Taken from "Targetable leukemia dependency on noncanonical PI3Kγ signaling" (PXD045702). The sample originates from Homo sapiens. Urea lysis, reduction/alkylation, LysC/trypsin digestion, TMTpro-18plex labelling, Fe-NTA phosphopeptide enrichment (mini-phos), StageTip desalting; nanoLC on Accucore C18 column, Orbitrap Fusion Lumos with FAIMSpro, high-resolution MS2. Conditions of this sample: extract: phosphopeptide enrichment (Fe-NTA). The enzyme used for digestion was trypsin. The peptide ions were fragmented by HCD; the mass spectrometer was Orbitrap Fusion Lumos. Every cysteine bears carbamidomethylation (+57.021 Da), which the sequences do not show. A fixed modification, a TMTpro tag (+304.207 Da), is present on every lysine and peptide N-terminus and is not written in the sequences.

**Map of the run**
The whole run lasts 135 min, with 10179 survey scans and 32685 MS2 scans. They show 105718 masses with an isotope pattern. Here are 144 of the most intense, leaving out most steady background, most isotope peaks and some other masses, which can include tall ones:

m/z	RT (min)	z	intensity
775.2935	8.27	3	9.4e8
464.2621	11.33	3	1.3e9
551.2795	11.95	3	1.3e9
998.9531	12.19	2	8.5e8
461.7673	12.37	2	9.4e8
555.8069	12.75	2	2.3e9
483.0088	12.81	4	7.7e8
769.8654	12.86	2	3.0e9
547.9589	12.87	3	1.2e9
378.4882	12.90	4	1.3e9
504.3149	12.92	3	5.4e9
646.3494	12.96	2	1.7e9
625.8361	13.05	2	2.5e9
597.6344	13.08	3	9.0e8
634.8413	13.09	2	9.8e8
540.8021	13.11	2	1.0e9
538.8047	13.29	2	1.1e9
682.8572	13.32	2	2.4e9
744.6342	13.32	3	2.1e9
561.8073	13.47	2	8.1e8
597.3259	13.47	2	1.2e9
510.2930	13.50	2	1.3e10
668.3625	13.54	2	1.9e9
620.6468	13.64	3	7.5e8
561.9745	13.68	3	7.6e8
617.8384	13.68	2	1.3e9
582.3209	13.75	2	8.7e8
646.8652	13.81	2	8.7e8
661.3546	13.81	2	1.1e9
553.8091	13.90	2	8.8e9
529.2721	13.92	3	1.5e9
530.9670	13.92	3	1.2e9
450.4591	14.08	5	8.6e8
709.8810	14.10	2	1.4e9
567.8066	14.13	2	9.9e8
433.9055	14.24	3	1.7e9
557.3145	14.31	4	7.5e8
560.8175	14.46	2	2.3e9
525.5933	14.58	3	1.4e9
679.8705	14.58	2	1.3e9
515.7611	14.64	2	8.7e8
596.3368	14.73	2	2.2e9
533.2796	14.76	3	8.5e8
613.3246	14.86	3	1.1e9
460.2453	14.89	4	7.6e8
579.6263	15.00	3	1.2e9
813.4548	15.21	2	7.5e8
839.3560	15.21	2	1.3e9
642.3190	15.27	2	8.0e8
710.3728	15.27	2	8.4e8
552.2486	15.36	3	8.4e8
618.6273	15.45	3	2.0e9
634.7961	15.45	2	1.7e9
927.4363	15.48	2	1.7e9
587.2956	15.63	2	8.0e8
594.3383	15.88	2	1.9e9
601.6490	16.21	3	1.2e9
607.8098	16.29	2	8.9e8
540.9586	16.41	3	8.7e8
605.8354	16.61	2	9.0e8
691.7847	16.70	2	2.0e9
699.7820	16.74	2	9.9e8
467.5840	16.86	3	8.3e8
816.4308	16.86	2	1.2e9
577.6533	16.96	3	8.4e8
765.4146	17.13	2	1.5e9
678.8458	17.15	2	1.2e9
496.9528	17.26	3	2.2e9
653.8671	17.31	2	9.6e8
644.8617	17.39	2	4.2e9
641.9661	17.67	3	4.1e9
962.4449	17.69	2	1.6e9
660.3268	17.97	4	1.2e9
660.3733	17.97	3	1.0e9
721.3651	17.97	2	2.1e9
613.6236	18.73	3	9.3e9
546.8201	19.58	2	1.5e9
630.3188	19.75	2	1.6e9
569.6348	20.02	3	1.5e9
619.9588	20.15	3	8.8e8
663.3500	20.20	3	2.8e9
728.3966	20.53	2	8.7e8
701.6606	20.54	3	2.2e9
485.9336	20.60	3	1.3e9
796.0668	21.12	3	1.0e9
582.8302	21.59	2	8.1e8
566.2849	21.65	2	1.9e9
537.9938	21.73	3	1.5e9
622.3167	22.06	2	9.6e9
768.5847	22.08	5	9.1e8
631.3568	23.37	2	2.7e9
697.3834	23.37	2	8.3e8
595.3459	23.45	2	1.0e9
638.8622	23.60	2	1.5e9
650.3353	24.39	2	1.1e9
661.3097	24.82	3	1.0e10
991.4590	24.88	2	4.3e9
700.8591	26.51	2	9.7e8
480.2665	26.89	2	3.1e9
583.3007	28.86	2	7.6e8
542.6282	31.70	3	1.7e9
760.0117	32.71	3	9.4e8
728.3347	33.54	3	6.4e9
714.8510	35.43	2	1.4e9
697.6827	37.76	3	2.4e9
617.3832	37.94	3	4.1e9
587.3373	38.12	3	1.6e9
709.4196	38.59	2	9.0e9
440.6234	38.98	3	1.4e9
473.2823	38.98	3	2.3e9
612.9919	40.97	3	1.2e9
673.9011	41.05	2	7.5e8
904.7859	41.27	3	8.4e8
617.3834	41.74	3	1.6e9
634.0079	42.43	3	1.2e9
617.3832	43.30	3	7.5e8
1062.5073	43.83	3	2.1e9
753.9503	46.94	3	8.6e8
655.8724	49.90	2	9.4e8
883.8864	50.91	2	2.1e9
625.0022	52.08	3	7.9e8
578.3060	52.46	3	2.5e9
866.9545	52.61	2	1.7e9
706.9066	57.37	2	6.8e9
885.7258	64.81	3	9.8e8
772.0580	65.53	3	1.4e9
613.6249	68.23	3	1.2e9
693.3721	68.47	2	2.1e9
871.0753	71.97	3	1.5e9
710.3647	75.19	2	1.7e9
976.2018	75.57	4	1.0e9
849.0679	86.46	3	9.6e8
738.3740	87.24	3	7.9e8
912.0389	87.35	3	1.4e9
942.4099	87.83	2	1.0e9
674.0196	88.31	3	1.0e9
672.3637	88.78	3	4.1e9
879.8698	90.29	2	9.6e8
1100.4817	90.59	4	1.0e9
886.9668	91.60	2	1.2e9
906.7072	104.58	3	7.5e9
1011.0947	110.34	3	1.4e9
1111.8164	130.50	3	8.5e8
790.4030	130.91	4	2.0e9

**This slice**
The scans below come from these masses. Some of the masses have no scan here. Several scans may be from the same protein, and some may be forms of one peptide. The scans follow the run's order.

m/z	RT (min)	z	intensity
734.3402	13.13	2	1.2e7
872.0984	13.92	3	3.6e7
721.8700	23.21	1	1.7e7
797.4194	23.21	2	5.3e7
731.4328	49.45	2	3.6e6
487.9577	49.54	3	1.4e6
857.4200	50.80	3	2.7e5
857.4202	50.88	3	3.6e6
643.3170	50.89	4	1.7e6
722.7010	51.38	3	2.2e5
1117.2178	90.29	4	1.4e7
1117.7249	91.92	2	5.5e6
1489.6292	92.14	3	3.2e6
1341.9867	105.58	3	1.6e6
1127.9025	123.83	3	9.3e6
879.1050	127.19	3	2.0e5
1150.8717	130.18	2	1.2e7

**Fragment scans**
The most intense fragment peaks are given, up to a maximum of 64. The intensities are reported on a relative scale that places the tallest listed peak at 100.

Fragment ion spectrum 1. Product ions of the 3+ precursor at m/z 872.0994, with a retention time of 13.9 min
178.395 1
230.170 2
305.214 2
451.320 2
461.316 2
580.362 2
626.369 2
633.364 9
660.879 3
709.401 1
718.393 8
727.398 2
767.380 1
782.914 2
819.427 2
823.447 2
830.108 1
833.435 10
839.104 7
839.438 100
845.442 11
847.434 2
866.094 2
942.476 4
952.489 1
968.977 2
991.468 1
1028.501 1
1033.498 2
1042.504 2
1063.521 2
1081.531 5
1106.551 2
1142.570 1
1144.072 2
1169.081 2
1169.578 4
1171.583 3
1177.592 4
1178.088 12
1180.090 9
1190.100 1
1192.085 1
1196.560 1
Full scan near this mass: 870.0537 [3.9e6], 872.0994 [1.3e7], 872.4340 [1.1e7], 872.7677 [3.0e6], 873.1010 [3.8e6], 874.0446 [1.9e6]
Proposed sequence: RGDGEKS(+79.97)DEENEEK
Confidence: confident, 99%
Protein: DNA-directed RNA polymerase III subunit RPC7 (POLR3G, O15318)
Fragment matches:
178.395 1 none
230.170 2 none
305.214 2 intact tag
451.320 2 y1
461.316 2 b1
580.362 2 y2
626.369 2 b6++
633.364 9 b3
660.879 3 b7-H3PO4++
709.401 1 y3
718.393 8 b8-H3PO4++
727.398 2 none
767.380 1 b8++
782.914 2 b9-H3PO4++
819.427 2 b5
823.447 2 y4
830.108 1 none
833.435 10 none
839.104 7 none
839.438 100 precursor-H3PO4+++
845.442 11 none
847.434 2 b10-H3PO4++
866.094 2 precursor-H2O+++
942.476 4 y11-H3PO4++
952.489 1 y5
968.977 2 b12-H3PO4++
991.468 1 y11++
1028.501 1 y13-H3PO4++
1033.498 2 b13-H3PO4++
1042.504 2 none
1063.521 2 y6-H2O
1081.531 5 y6
1106.551 2 none
1142.570 1 none
1144.072 2 none
1169.081 2 none
1169.578 4 none
1171.583 3 none
1177.592 4 none
1178.088 12 none
1180.090 9 none
1190.100 1 none
1192.085 1 none
1196.560 1 y7

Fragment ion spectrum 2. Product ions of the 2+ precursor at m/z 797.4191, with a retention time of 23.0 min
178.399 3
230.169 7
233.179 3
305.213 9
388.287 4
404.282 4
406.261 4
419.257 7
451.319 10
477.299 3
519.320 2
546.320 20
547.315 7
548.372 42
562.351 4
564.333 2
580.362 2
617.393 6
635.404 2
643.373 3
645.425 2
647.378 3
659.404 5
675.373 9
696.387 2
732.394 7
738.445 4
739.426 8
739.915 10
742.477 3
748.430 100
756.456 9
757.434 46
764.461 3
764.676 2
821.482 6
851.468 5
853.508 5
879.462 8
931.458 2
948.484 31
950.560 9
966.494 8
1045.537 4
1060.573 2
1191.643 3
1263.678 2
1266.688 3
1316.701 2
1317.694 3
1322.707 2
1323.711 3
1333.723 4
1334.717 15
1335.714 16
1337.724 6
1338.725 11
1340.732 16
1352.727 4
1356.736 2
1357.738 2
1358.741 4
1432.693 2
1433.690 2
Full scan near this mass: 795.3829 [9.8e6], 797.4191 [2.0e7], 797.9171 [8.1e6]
Proposed sequence: NQQGFS(+79.97)PK
Confidence: confident, 99%
Protein: Kinesin-like protein KIF15 (KIF15, Q9NS87)
Fragment matches:
178.399 3 none
230.169 7 none
233.179 3 none
305.213 9 intact tag
388.287 4 none
404.282 4 none
406.261 4 none
419.257 7 b1
451.319 10 y1
477.299 3 none
519.320 2 a2
546.320 20 none
547.315 7 b2
548.372 42 y2
562.351 4 none
564.333 2 none
580.362 2 none
617.393 6 y3-H3PO4
635.404 2 none
643.373 3 none
645.425 2 none
647.378 3 a3
659.404 5 none
675.373 9 b3
696.387 2 none
732.394 7 b4
738.445 4 none
739.426 8 none
739.915 10 none
742.477 3 none
748.430 100 precursor-H3PO4++
756.456 9 none
757.434 46 none
764.461 3 y4-H3PO4
764.676 2 none
821.482 6 y5-H3PO4
851.468 5 a5
853.508 5 none
879.462 8 b5
931.458 2 none
948.484 31 b6-H3PO4
950.560 9 none
966.494 8 none
1045.537 4 b7-H3PO4
1060.573 2 none
1191.643 3 none
1263.678 2 none
1266.688 3 none
1316.701 2 none
1317.694 3 none
1322.707 2 none
1323.711 3 none
1333.723 4 none
1334.717 15 none
1335.714 16 none
1337.724 6 none
1338.725 11 none
1340.732 16 none
1352.727 4 none
1356.736 2 none
1357.738 2 none
1358.741 4 none
1432.693 2 none
1433.690 2 none

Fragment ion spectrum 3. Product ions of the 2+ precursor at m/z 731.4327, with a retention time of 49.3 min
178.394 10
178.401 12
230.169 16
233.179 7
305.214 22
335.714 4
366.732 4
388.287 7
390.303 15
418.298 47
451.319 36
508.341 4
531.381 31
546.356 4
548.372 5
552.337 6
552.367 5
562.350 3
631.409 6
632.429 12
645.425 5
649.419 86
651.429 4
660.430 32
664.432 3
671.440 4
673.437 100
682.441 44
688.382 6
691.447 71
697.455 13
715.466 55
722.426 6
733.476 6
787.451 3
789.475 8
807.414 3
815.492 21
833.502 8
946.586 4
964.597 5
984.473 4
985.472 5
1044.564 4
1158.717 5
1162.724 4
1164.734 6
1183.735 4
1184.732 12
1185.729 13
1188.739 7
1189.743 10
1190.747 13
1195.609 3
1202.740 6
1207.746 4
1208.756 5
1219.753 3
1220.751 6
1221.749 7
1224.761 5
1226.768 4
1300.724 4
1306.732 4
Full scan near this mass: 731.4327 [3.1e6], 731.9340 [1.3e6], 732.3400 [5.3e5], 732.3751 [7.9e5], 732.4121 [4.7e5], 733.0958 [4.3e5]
Proposed sequence: IITT(+79.97)PTK
Confidence: confident, 99%
Protein: Kinesin-like protein KIF15 (KIF15, Q9NS87)
Fragment matches:
178.394 10 none
178.401 12 none
230.169 16 none
233.179 7 none
305.214 22 intact tag
335.714 4 none
366.732 4 y4-H3PO4++
388.287 7 none
390.303 15 a1
418.298 47 b1
451.319 36 y1
508.341 4 none
531.381 31 b2
546.356 4 none
548.372 5 none
552.337 6 none
552.367 5 y2
562.350 3 none
631.409 6 y3-H2O
632.429 12 b3
645.425 5 none
649.419 86 y3
651.429 4 none
660.430 32 none
664.432 3 none
671.440 4 none
673.437 100 none
682.441 44 precursor-H3PO4++
688.382 6 none
691.447 71 none
697.455 13 none
715.466 55 b4-H3PO4
722.426 6 precursor-H2O++
733.476 6 none
787.451 3 none
789.475 8 none
807.414 3 none
815.492 21 none
833.502 8 y5-H3PO4
946.586 4 y6-H3PO4
964.597 5 none
984.473 4 none
985.472 5 none
1044.564 4 y6
1158.717 5 none
1162.724 4 none
1164.734 6 none
1183.735 4 none
1184.732 12 none
1185.729 13 none
1188.739 7 none
1189.743 10 none
1190.747 13 none
1195.609 3 none
1202.740 6 none
1207.746 4 none
1208.756 5 none
1219.753 3 none
1220.751 6 none
1221.749 7 none
1224.761 5 none
1226.768 4 none
1300.724 4 none
1306.732 4 none

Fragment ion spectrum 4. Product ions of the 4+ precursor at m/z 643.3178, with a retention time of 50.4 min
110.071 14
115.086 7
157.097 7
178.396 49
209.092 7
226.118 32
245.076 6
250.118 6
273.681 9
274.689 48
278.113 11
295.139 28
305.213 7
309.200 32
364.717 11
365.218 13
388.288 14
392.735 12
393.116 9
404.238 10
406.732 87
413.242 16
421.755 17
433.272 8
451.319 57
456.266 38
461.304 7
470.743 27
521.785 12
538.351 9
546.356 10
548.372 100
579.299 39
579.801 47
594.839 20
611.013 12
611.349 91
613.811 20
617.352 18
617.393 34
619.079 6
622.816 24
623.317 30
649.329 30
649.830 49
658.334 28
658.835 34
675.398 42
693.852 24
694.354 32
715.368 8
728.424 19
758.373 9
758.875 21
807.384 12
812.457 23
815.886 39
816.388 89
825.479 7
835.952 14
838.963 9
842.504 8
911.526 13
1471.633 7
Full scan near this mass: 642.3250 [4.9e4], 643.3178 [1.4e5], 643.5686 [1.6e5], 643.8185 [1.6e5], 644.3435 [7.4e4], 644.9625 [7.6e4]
Proposed sequence: QLEHVMDSAAEDPQS(+79.97)PK
Confidence: confident, 99%
Protein: Kinesin-like protein KIF15 (KIF15, Q9NS87)
Fragment matches:
110.071 14 Imm-H
115.086 7 none
157.097 7 none
178.396 49 none
209.092 7 none
226.118 32 PQ internal
245.076 6 ED internal
250.118 6 none
273.681 9 none
274.689 48 y2++
278.113 11 none
295.139 28 none
305.213 7 intact tag
309.200 32 y3-H3PO4++
364.717 11 none
365.218 13 none
388.288 14 none
392.735 12 none
393.116 9 PQS(+79.97) internal
404.238 10 none
406.732 87 b4++
413.242 16 none
421.755 17 y5-H3PO4++
433.272 8 b1
451.319 57 y1
456.266 38 b5++
461.304 7 none
470.743 27 y5++
521.785 12 b6++
538.351 9 none
546.356 10 b2
548.372 100 y2
579.299 39 b7++
579.801 47 b7++ 13C
594.839 20 none
611.013 12 none
611.349 91 none
613.811 20 b8-H2O++
617.352 18 none
617.393 34 y3-H3PO4
619.079 6 none
622.816 24 b8++
623.317 30 b8++ 13C
649.329 30 b9-H2O++
649.830 49 none
658.334 28 b9++
658.835 34 b9++ 13C
675.398 42 b3
693.852 24 b10++
694.354 32 b10++ 13C
715.368 8 y3
728.424 19 none
758.373 9 b11++
758.875 21 none
807.384 12 none
812.457 23 b4
815.886 39 b12++
816.388 89 none
825.479 7 none
835.952 14 none
838.963 9 none
842.504 8 y5-H3PO4
911.526 13 b5
1471.633 7 none

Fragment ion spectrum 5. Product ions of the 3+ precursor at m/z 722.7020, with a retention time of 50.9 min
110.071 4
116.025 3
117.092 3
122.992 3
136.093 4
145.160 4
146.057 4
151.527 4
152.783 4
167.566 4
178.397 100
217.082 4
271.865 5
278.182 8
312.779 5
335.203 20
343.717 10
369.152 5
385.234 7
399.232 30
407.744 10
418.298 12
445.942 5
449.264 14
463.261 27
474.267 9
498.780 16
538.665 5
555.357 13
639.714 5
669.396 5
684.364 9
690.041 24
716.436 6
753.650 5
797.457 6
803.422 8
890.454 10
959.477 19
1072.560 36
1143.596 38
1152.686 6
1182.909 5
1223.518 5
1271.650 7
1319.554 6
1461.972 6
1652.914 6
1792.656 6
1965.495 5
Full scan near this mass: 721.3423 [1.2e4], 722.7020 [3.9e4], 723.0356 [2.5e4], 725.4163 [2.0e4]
Proposed sequence: LHNQQALS(+79.97)SSIEEGLR
Confidence: probable, 95%
Lower-ranked matches: LHNQQALSS(+79.97)SIEEGLR, unlikely, 5%
Protein: E3 ubiquitin-protein ligase RING1 (RING1, Q06587)
Fragment matches, assuming the first:
110.071 4 Imm-H
116.025 3 none
117.092 3 none
122.992 3 none
136.093 4 y2-NH3++
145.160 4 none
146.057 4 none
151.527 4 none
152.783 4 none
167.566 4 none
178.397 100 none
217.082 4 none
271.865 5 none
278.182 8 b2++
312.779 5 none
335.203 20 b3++
343.717 10 none
369.152 5 none
385.234 7 none
399.232 30 b4++
407.744 10 none
418.298 12 b1
445.942 5 none
449.264 14 none
463.261 27 b5++
474.267 9 y4
498.780 16 b6++
538.665 5 none
555.357 13 b2
639.714 5 none
669.396 5 b3
684.364 9 none
690.041 24 precursor-H3PO4+++
716.436 6 none
753.650 5 none
797.457 6 b4
803.422 8 y7
890.454 10 y8
959.477 19 y9-H3PO4
1072.560 36 y10-H3PO4
1143.596 38 y11-H3PO4
1152.686 6 none
1182.909 5 none
1223.518 5 none
1271.650 7 y12-H3PO4
1319.554 6 none
1461.972 6 none
1652.914 6 none
1792.656 6 none
1965.495 5 none

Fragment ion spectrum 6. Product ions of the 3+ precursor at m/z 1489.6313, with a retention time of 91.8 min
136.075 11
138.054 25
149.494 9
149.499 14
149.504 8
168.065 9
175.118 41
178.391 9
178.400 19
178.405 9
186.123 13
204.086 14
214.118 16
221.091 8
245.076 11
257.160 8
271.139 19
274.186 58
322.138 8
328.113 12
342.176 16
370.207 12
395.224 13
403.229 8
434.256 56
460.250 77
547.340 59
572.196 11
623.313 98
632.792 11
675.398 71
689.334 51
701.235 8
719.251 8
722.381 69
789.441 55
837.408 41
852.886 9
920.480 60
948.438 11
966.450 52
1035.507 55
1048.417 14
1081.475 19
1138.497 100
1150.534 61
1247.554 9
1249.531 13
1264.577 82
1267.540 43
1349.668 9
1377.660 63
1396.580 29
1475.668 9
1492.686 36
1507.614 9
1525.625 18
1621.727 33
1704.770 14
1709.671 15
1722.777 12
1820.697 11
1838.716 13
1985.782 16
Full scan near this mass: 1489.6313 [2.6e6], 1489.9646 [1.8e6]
Proposed sequence: EIQNMDDNIDETYGVNVQFES(+79.97)DEEEGDEDVYGEVR picked at isotope +1
Confidence: probable, 95%
Protein: U5 small nuclear ribonucleoprotein 200 kDa helicase (SNRNP200, O75643)
Fragment matches:
136.075 11 Imm-Y
138.054 25 none
149.494 9 none
149.499 14 none
149.504 8 none
168.065 9 none
175.118 41 y1
178.391 9 none
178.400 19 none
178.405 9 none
186.123 13 VN-CO internal
204.086 14 none
214.118 16 VN internal
221.091 8 YG internal
245.076 11 DE internal
257.160 8 y2-NH3
271.139 19 GVN internal
274.186 58 y2
322.138 8 TYG internal
328.113 12 none
342.176 16 NVQ internal
370.207 12 GVNV internal
395.224 13 none
403.229 8 y3
434.256 56 b1
460.250 77 y4
547.340 59 b2
572.196 11 none
623.313 98 y5
632.792 11 none
675.398 71 b3
689.334 51 none
701.235 8 none
719.251 8 none
722.381 69 y6
789.441 55 b4
837.408 41 y7
852.886 9 none
920.480 60 b5
948.438 11 y8-H2O
966.450 52 y8
1035.507 55 b6
1048.417 14 none
1081.475 19 y9
1138.497 100 y10
1150.534 61 b7
1247.554 9 b8-NH3
1249.531 13 y11-H2O
1264.577 82 b8
1267.540 43 y11
1349.668 9 a9
1377.660 63 b9
1396.580 29 y12
1475.668 9 b10-NH3
1492.686 36 b10
1507.614 9 y13-H2O
1525.625 18 y13
1621.727 33 b11
1704.770 14 b12-H2O
1709.671 15 y15-H3PO4
1722.777 12 b12
1820.697 11 none
1838.716 13 y16-H3PO4
1985.782 16 y17-H3PO4

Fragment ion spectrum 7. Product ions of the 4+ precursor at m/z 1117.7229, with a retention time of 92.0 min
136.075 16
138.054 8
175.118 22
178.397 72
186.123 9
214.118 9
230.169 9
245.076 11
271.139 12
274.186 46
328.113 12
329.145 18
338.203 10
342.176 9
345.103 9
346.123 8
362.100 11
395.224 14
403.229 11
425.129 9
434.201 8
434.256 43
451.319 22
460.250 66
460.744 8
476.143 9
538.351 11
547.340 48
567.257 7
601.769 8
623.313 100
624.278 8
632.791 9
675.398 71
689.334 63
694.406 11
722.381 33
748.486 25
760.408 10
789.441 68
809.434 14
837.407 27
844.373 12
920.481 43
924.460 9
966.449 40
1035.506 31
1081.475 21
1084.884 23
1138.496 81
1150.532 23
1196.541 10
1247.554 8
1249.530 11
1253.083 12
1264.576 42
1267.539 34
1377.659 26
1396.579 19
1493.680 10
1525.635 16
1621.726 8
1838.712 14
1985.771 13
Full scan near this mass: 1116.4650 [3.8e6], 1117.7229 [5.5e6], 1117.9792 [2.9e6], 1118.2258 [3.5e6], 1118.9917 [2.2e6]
Proposed sequence: EIQNMDDNIDETYGVNVQFES(+79.97)DEEEGDEDVYGEVR picked at isotope +2
Confidence: probable, 90%
Lower-ranked matches: EIQNMDDNIDET(+79.97)YGVNVQFESDEEEGDEDVYGEVR picked at isotope +2, unlikely, 10%
Protein: U5 small nuclear ribonucleoprotein 200 kDa helicase (SNRNP200, O75643)
Fragment matches, assuming the first:
136.075 16 Imm-Y
138.054 8 none
175.118 22 y1
178.397 72 none
186.123 9 VN-CO internal
214.118 9 VN internal
230.169 9 none
245.076 11 DE internal
271.139 12 GVN internal
274.186 46 y2
328.113 12 DET-H2O internal
329.145 18 none
338.203 10 none
342.176 9 NVQ internal
345.103 9 DDN internal
346.123 8 DET internal
362.100 11 MDD internal
395.224 14 none
403.229 11 y3
425.129 9 none
434.201 8 YGVN internal
434.256 43 b1
451.319 22 none
460.250 66 y4
460.744 8 none
476.143 9 NMDD internal
538.351 11 none
547.340 48 b2
567.257 7 none
601.769 8 none
623.313 100 y5
624.278 8 none
632.791 9 none
675.398 71 b3
689.334 63 none
694.406 11 none
722.381 33 y6
748.486 25 none
760.408 10 none
789.441 68 b4
809.434 14 none
837.407 27 y7
844.373 12 none
920.481 43 b5
924.460 9 none
966.449 40 y8
1035.506 31 b6
1081.475 21 y9
1084.884 23 none
1138.496 81 y10
1150.532 23 b7
1196.541 10 none
1247.554 8 b8-NH3
1249.530 11 y11-H2O
1253.083 12 none
1264.576 42 b8
1267.539 34 y11
1377.659 26 b9
1396.579 19 y12
1493.680 10 none
1525.635 16 y13
1621.726 8 b11
1838.712 14 y16-H3PO4
1985.771 13 y17-H3PO4

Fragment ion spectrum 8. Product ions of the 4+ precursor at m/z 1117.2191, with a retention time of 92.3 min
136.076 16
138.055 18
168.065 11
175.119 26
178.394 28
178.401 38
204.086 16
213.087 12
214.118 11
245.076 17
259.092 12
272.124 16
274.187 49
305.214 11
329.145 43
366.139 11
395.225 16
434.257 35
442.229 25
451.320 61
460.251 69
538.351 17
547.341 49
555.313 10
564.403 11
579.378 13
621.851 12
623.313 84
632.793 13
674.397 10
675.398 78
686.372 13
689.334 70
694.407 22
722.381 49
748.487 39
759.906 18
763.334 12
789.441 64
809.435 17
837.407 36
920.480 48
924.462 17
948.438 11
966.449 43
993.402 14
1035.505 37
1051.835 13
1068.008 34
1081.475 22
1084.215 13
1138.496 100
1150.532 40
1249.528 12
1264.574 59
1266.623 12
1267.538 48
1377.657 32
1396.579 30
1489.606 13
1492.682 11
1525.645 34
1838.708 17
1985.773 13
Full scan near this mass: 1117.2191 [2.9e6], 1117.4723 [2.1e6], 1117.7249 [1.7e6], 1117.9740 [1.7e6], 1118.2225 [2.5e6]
Proposed sequence: EIQNMDDNIDETYGVNVQFES(+79.97)DEEEGDEDVYGEVR
Confidence: probable, 90%
Lower-ranked matches: EIQNMDDNIDET(+79.97)YGVNVQFESDEEEGDEDVYGEVR, unlikely, 5%
Protein: U5 small nuclear ribonucleoprotein 200 kDa helicase (SNRNP200, O75643)
Fragment matches, assuming the first:
136.076 16 Imm-Y
138.055 18 none
168.065 11 none
175.119 26 y1
178.394 28 none
178.401 38 none
204.086 16 none
213.087 12 none
214.118 11 VN internal
245.076 17 DE internal
259.092 12 EE internal
272.124 16 none
274.187 49 y2
305.214 11 intact tag
329.145 43 none
366.139 11 none
395.225 16 none
434.257 35 b1
442.229 25 none
451.320 61 none
460.251 69 y4
538.351 17 none
547.341 49 b2
555.313 10 none
564.403 11 none
579.378 13 none
621.851 12 none
623.313 84 y5
632.793 13 none
674.397 10 none
675.398 78 b3
686.372 13 none
689.334 70 none
694.407 22 none
722.381 49 y6
748.487 39 none
759.906 18 none
763.334 12 none
789.441 64 b4
809.435 17 none
837.407 36 y7
920.480 48 b5
924.462 17 none
948.438 11 y8-H2O
966.449 43 y8
993.402 14 y17-H3PO4++
1035.505 37 b6
1051.835 13 none
1068.008 34 none
1081.475 22 y9
1084.215 13 none
1138.496 100 y10
1150.532 40 b7
1249.528 12 y11-H2O
1264.574 59 b8
1266.623 12 none
1267.538 48 y11
1377.657 32 b9
1396.579 30 y12
1489.606 13 none
1492.682 11 b10
1525.645 34 none
1838.708 17 y16-H3PO4
1985.773 13 y17-H3PO4

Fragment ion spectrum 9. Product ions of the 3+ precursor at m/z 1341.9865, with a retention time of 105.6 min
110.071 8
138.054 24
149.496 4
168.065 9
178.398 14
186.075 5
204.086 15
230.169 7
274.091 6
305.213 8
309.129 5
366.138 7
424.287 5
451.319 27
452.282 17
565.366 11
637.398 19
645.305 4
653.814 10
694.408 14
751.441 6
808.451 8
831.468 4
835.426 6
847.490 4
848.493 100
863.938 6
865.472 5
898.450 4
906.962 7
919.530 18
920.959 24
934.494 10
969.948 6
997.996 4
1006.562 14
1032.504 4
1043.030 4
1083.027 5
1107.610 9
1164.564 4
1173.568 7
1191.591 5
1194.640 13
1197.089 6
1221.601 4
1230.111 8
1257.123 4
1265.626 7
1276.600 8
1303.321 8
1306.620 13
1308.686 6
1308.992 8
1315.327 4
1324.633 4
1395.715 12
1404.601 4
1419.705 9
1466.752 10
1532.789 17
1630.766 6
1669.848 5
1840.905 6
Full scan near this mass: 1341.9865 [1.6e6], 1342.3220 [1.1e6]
Proposed sequence: no reliable match

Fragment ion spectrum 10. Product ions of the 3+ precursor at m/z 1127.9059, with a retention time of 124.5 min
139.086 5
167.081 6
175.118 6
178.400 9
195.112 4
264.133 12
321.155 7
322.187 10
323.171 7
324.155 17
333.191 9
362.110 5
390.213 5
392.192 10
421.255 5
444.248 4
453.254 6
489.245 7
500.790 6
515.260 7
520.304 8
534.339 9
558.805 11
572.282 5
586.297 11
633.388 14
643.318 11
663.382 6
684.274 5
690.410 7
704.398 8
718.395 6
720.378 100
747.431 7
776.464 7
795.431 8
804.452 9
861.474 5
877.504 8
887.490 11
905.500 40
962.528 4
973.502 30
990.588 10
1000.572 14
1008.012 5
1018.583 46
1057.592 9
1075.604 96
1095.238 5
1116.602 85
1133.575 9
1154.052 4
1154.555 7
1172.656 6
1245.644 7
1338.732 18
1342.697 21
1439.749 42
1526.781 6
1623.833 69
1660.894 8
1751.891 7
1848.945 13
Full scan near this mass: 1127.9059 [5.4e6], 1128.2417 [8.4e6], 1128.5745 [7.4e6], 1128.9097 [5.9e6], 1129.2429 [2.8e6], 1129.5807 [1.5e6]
Proposed sequence: GGTLGGGTLGPPS(+79.97)PPGAPSPPEPGGEIELVFR
Confidence: confident, 99%
Protein: E3 ubiquitin-protein ligase RING1 (RING1, Q06587)
Fragment matches:
139.086 5 none
167.081 6 none
175.118 6 y1
178.400 9 none
195.112 4 PP internal
264.133 12 none
321.155 7 none
322.187 10 y2
323.171 7 PPGA internal
324.155 17 PPE internal
333.191 9 none
362.110 5 PPS(+79.97) internal
390.213 5 none
392.192 10 none
421.255 5 y3
444.248 4 y7-H2O++
453.254 6 y7++
489.245 7 none
500.790 6 none
515.260 7 none
520.304 8 b3
534.339 9 y4
558.805 11 y10++
572.282 5 none
586.297 11 none
633.388 14 b4
643.318 11 none
663.382 6 y5
684.274 5 none
690.410 7 b5
704.398 8 none
718.395 6 none
720.378 100 y13++
747.431 7 b6
776.464 7 y6
795.431 8 none
804.452 9 b7
861.474 5 none
877.504 8 a8
887.490 11 b8-H2O
905.500 40 b8
962.528 4 y8
973.502 30 y19++
990.588 10 a9
1000.572 14 b9-H2O
1008.012 5 y20-H3PO4++
1018.583 46 b9
1057.592 9 b10-H2O
1075.604 96 b10
1095.238 5 precursor-H3PO4+++
1116.602 85 y10
1133.575 9 y23-H3PO4++
1154.052 4 y22++
1154.555 7 y22++ 13C
1172.656 6 b11
1245.644 7 y11
1338.732 18 b13-H3PO4
1342.697 21 y12
1439.749 42 y13
1526.781 6 y14
1623.833 69 y15
1660.894 8 b17-H3PO4
1751.891 7 y17
1848.945 13 y18

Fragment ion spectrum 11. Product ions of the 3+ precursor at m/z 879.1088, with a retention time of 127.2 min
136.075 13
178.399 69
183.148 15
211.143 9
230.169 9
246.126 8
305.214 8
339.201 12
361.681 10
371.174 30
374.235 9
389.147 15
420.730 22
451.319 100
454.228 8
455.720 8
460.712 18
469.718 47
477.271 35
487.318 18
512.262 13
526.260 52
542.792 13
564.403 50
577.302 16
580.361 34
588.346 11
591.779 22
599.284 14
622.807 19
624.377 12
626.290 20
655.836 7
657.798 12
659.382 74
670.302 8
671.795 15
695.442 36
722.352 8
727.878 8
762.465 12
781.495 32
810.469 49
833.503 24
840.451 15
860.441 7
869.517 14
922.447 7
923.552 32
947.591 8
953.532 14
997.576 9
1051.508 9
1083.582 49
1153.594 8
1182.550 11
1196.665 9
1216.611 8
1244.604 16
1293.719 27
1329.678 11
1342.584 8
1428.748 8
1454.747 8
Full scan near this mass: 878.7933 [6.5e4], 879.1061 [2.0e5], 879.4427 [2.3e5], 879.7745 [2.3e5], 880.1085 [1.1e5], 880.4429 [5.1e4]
Proposed sequence: S(+79.97)LHSELMCPICLDMLK
Confidence: confident, 99%
Protein: E3 ubiquitin-protein ligase RING1 (RING1, Q06587) (or a close relative)
Fragment matches:
136.075 13 none
178.399 69 none
183.148 15 PI-CO internal
211.143 9 PI internal
230.169 9 none
246.126 8 none
305.214 8 intact tag
339.201 12 none
361.681 10 b3++
371.174 30 CPI internal
374.235 9 none
389.147 15 CLD internal
420.730 22 b5-H3PO4++
451.319 100 y1
454.228 8 none
455.720 8 none
460.712 18 b5-H2O++
469.718 47 b5++
477.271 35 b6-H3PO4++
487.318 18 b2-H3PO4
512.262 13 none
526.260 52 b6++
542.792 13 b7-H3PO4++
564.403 50 y2
577.302 16 none
580.361 34 none
588.346 11 none
591.779 22 b7++
599.284 14 PICLD internal
622.807 19 b8-H3PO4++
624.377 12 b3-H3PO4
626.290 20 none
655.836 7 none
657.798 12 none
659.382 74 none
670.302 8 none
671.795 15 b8++
695.442 36 y3
722.352 8 b3
727.878 8 b10-H3PO4++
762.465 12 none
781.495 32 none
810.469 49 y4
833.503 24 none
840.451 15 b5-H3PO4
860.441 7 none
869.517 14 none
922.447 7 none
923.552 32 y5
947.591 8 none
953.532 14 b6-H3PO4
997.576 9 none
1051.508 9 b6
1083.582 49 y6
1153.594 8 none
1182.550 11 b7
1196.665 9 y7
1216.611 8 none
1244.604 16 b8-H3PO4
1293.719 27 y8
1329.678 11 none
1342.584 8 b8
1428.748 8 none
1454.747 8 b10-H3PO4

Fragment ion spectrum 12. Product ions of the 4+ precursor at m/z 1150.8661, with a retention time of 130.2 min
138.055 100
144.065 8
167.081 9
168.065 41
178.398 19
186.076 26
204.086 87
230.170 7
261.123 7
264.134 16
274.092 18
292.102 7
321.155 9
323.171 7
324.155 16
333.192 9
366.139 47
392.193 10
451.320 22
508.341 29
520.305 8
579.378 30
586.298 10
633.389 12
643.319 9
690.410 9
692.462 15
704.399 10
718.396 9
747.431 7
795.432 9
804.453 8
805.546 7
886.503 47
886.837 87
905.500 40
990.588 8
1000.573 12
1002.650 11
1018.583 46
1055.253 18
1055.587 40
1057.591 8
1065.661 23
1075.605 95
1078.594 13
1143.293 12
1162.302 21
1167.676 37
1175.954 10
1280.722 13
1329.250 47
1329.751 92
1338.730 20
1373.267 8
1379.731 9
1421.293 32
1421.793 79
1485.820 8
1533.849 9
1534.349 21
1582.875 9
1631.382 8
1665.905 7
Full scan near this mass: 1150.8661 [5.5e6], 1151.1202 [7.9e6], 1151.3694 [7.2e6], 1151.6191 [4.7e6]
Proposed sequence: GGTLGGGTLGPPS(+79.97)PPGAPSPPEPGGEIELVFRPHPLLVEK picked at isotope +1
Confidence: probable, 90%
Protein: E3 ubiquitin-protein ligase RING1 (RING1, Q06587)
Fragment matches:
138.055 100 none
144.065 8 none
167.081 9 none
168.065 41 none
178.398 19 none
186.076 26 none
204.086 87 none
230.170 7 none
261.123 7 none
264.134 16 none
274.092 18 none
292.102 7 none
321.155 9 none
323.171 7 PPGA internal
324.155 16 PPE internal
333.192 9 none
366.139 47 none
392.193 10 none
451.320 22 y1
508.341 29 none
520.305 8 b3
579.378 30 none
586.298 10 none
633.389 12 b4
643.319 9 none
690.410 9 b5
692.462 15 none
704.399 10 none
718.396 9 none
747.431 7 b6
795.432 9 none
804.453 8 b7
805.546 7 none
886.503 47 y21+++
886.837 87 y21+++ 13C
905.500 40 b8
990.588 8 a9
1000.573 12 b9-H2O
1002.650 11 y6
1018.583 46 b9
1055.253 18 y27+++
1055.587 40 y27+++ 13C
1057.591 8 b10-H2O
1065.661 23 none
1075.605 95 b10
1078.594 13 none
1143.293 12 none
1162.302 21 none
1167.676 37 y18++
1175.954 10 none
1280.722 13 y20++
1329.250 47 y21++
1329.751 92 y21++ 13C
1338.730 20 b13-H3PO4
1373.267 8 none
1379.731 9 none
1421.293 32 y23++
1421.793 79 y23++ 13C
1485.820 8 none
1533.849 9 y26++
1534.349 21 y26++ 13C
1582.875 9 none
1631.382 8 none
1665.905 7 none

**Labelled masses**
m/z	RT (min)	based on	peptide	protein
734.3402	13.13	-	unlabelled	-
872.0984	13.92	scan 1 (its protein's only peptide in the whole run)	RGDGEKS(+79.97)DEENEEK	POLR3G (rests on one peptide)
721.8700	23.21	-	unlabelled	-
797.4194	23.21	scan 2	NQQGFS(+79.97)PK	KIF15
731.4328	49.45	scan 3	IITT(+79.97)PTK	KIF15
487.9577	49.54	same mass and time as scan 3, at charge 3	IITT(+79.97)PTK	KIF15
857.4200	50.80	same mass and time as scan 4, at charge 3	QLEHVMDSAAEDPQS(+79.97)PK	KIF15
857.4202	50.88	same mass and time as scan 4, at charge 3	QLEHVMDSAAEDPQS(+79.97)PK	KIF15
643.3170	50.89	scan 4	QLEHVMDSAAEDPQS(+79.97)PK	KIF15
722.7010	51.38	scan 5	LHNQQALS(+79.97)SSIEEGLR (site uncertain)	RING1
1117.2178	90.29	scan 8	EIQNMDDNIDETYGVNVQFES(+79.97)DEEEGDEDVYGEVR (site uncertain)	SNRNP200
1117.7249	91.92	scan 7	EIQNMDDNIDETYGVNVQFES(+79.97)DEEEGDEDVYGEVR picked at isotope +2 (site uncertain)	SNRNP200
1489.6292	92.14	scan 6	EIQNMDDNIDETYGVNVQFES(+79.97)DEEEGDEDVYGEVR picked at isotope +1	SNRNP200
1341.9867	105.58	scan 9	unlabelled	-
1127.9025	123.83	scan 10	GGTLGGGTLGPPS(+79.97)PPGAPSPPEPGGEIELVFR	RING1
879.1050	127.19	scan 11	S(+79.97)LHSELMCPICLDMLK	RING1 (or a close relative)
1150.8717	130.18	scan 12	GGTLGGGTLGPPS(+79.97)PPGAPSPPEPGGEIELVFRPHPLLVEK picked at isotope +1	RING1

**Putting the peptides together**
- Scans 2, 3 and 4: 3 peptides of Kinesin-like protein KIF15 (KIF15, Q9NS87). These scans cover residues 563-570, 658-664 and 1127-1143 of its 1388 residues.
- Scans 5, 10, 11 and 12: 4 peptides of E3 ubiquitin-protein ligase RING1 (RING1, Q06587). These scans cover residues 41-56, 131-146 and 236-275 of its 406 residues. 1 of the peptides could also come from a close relative.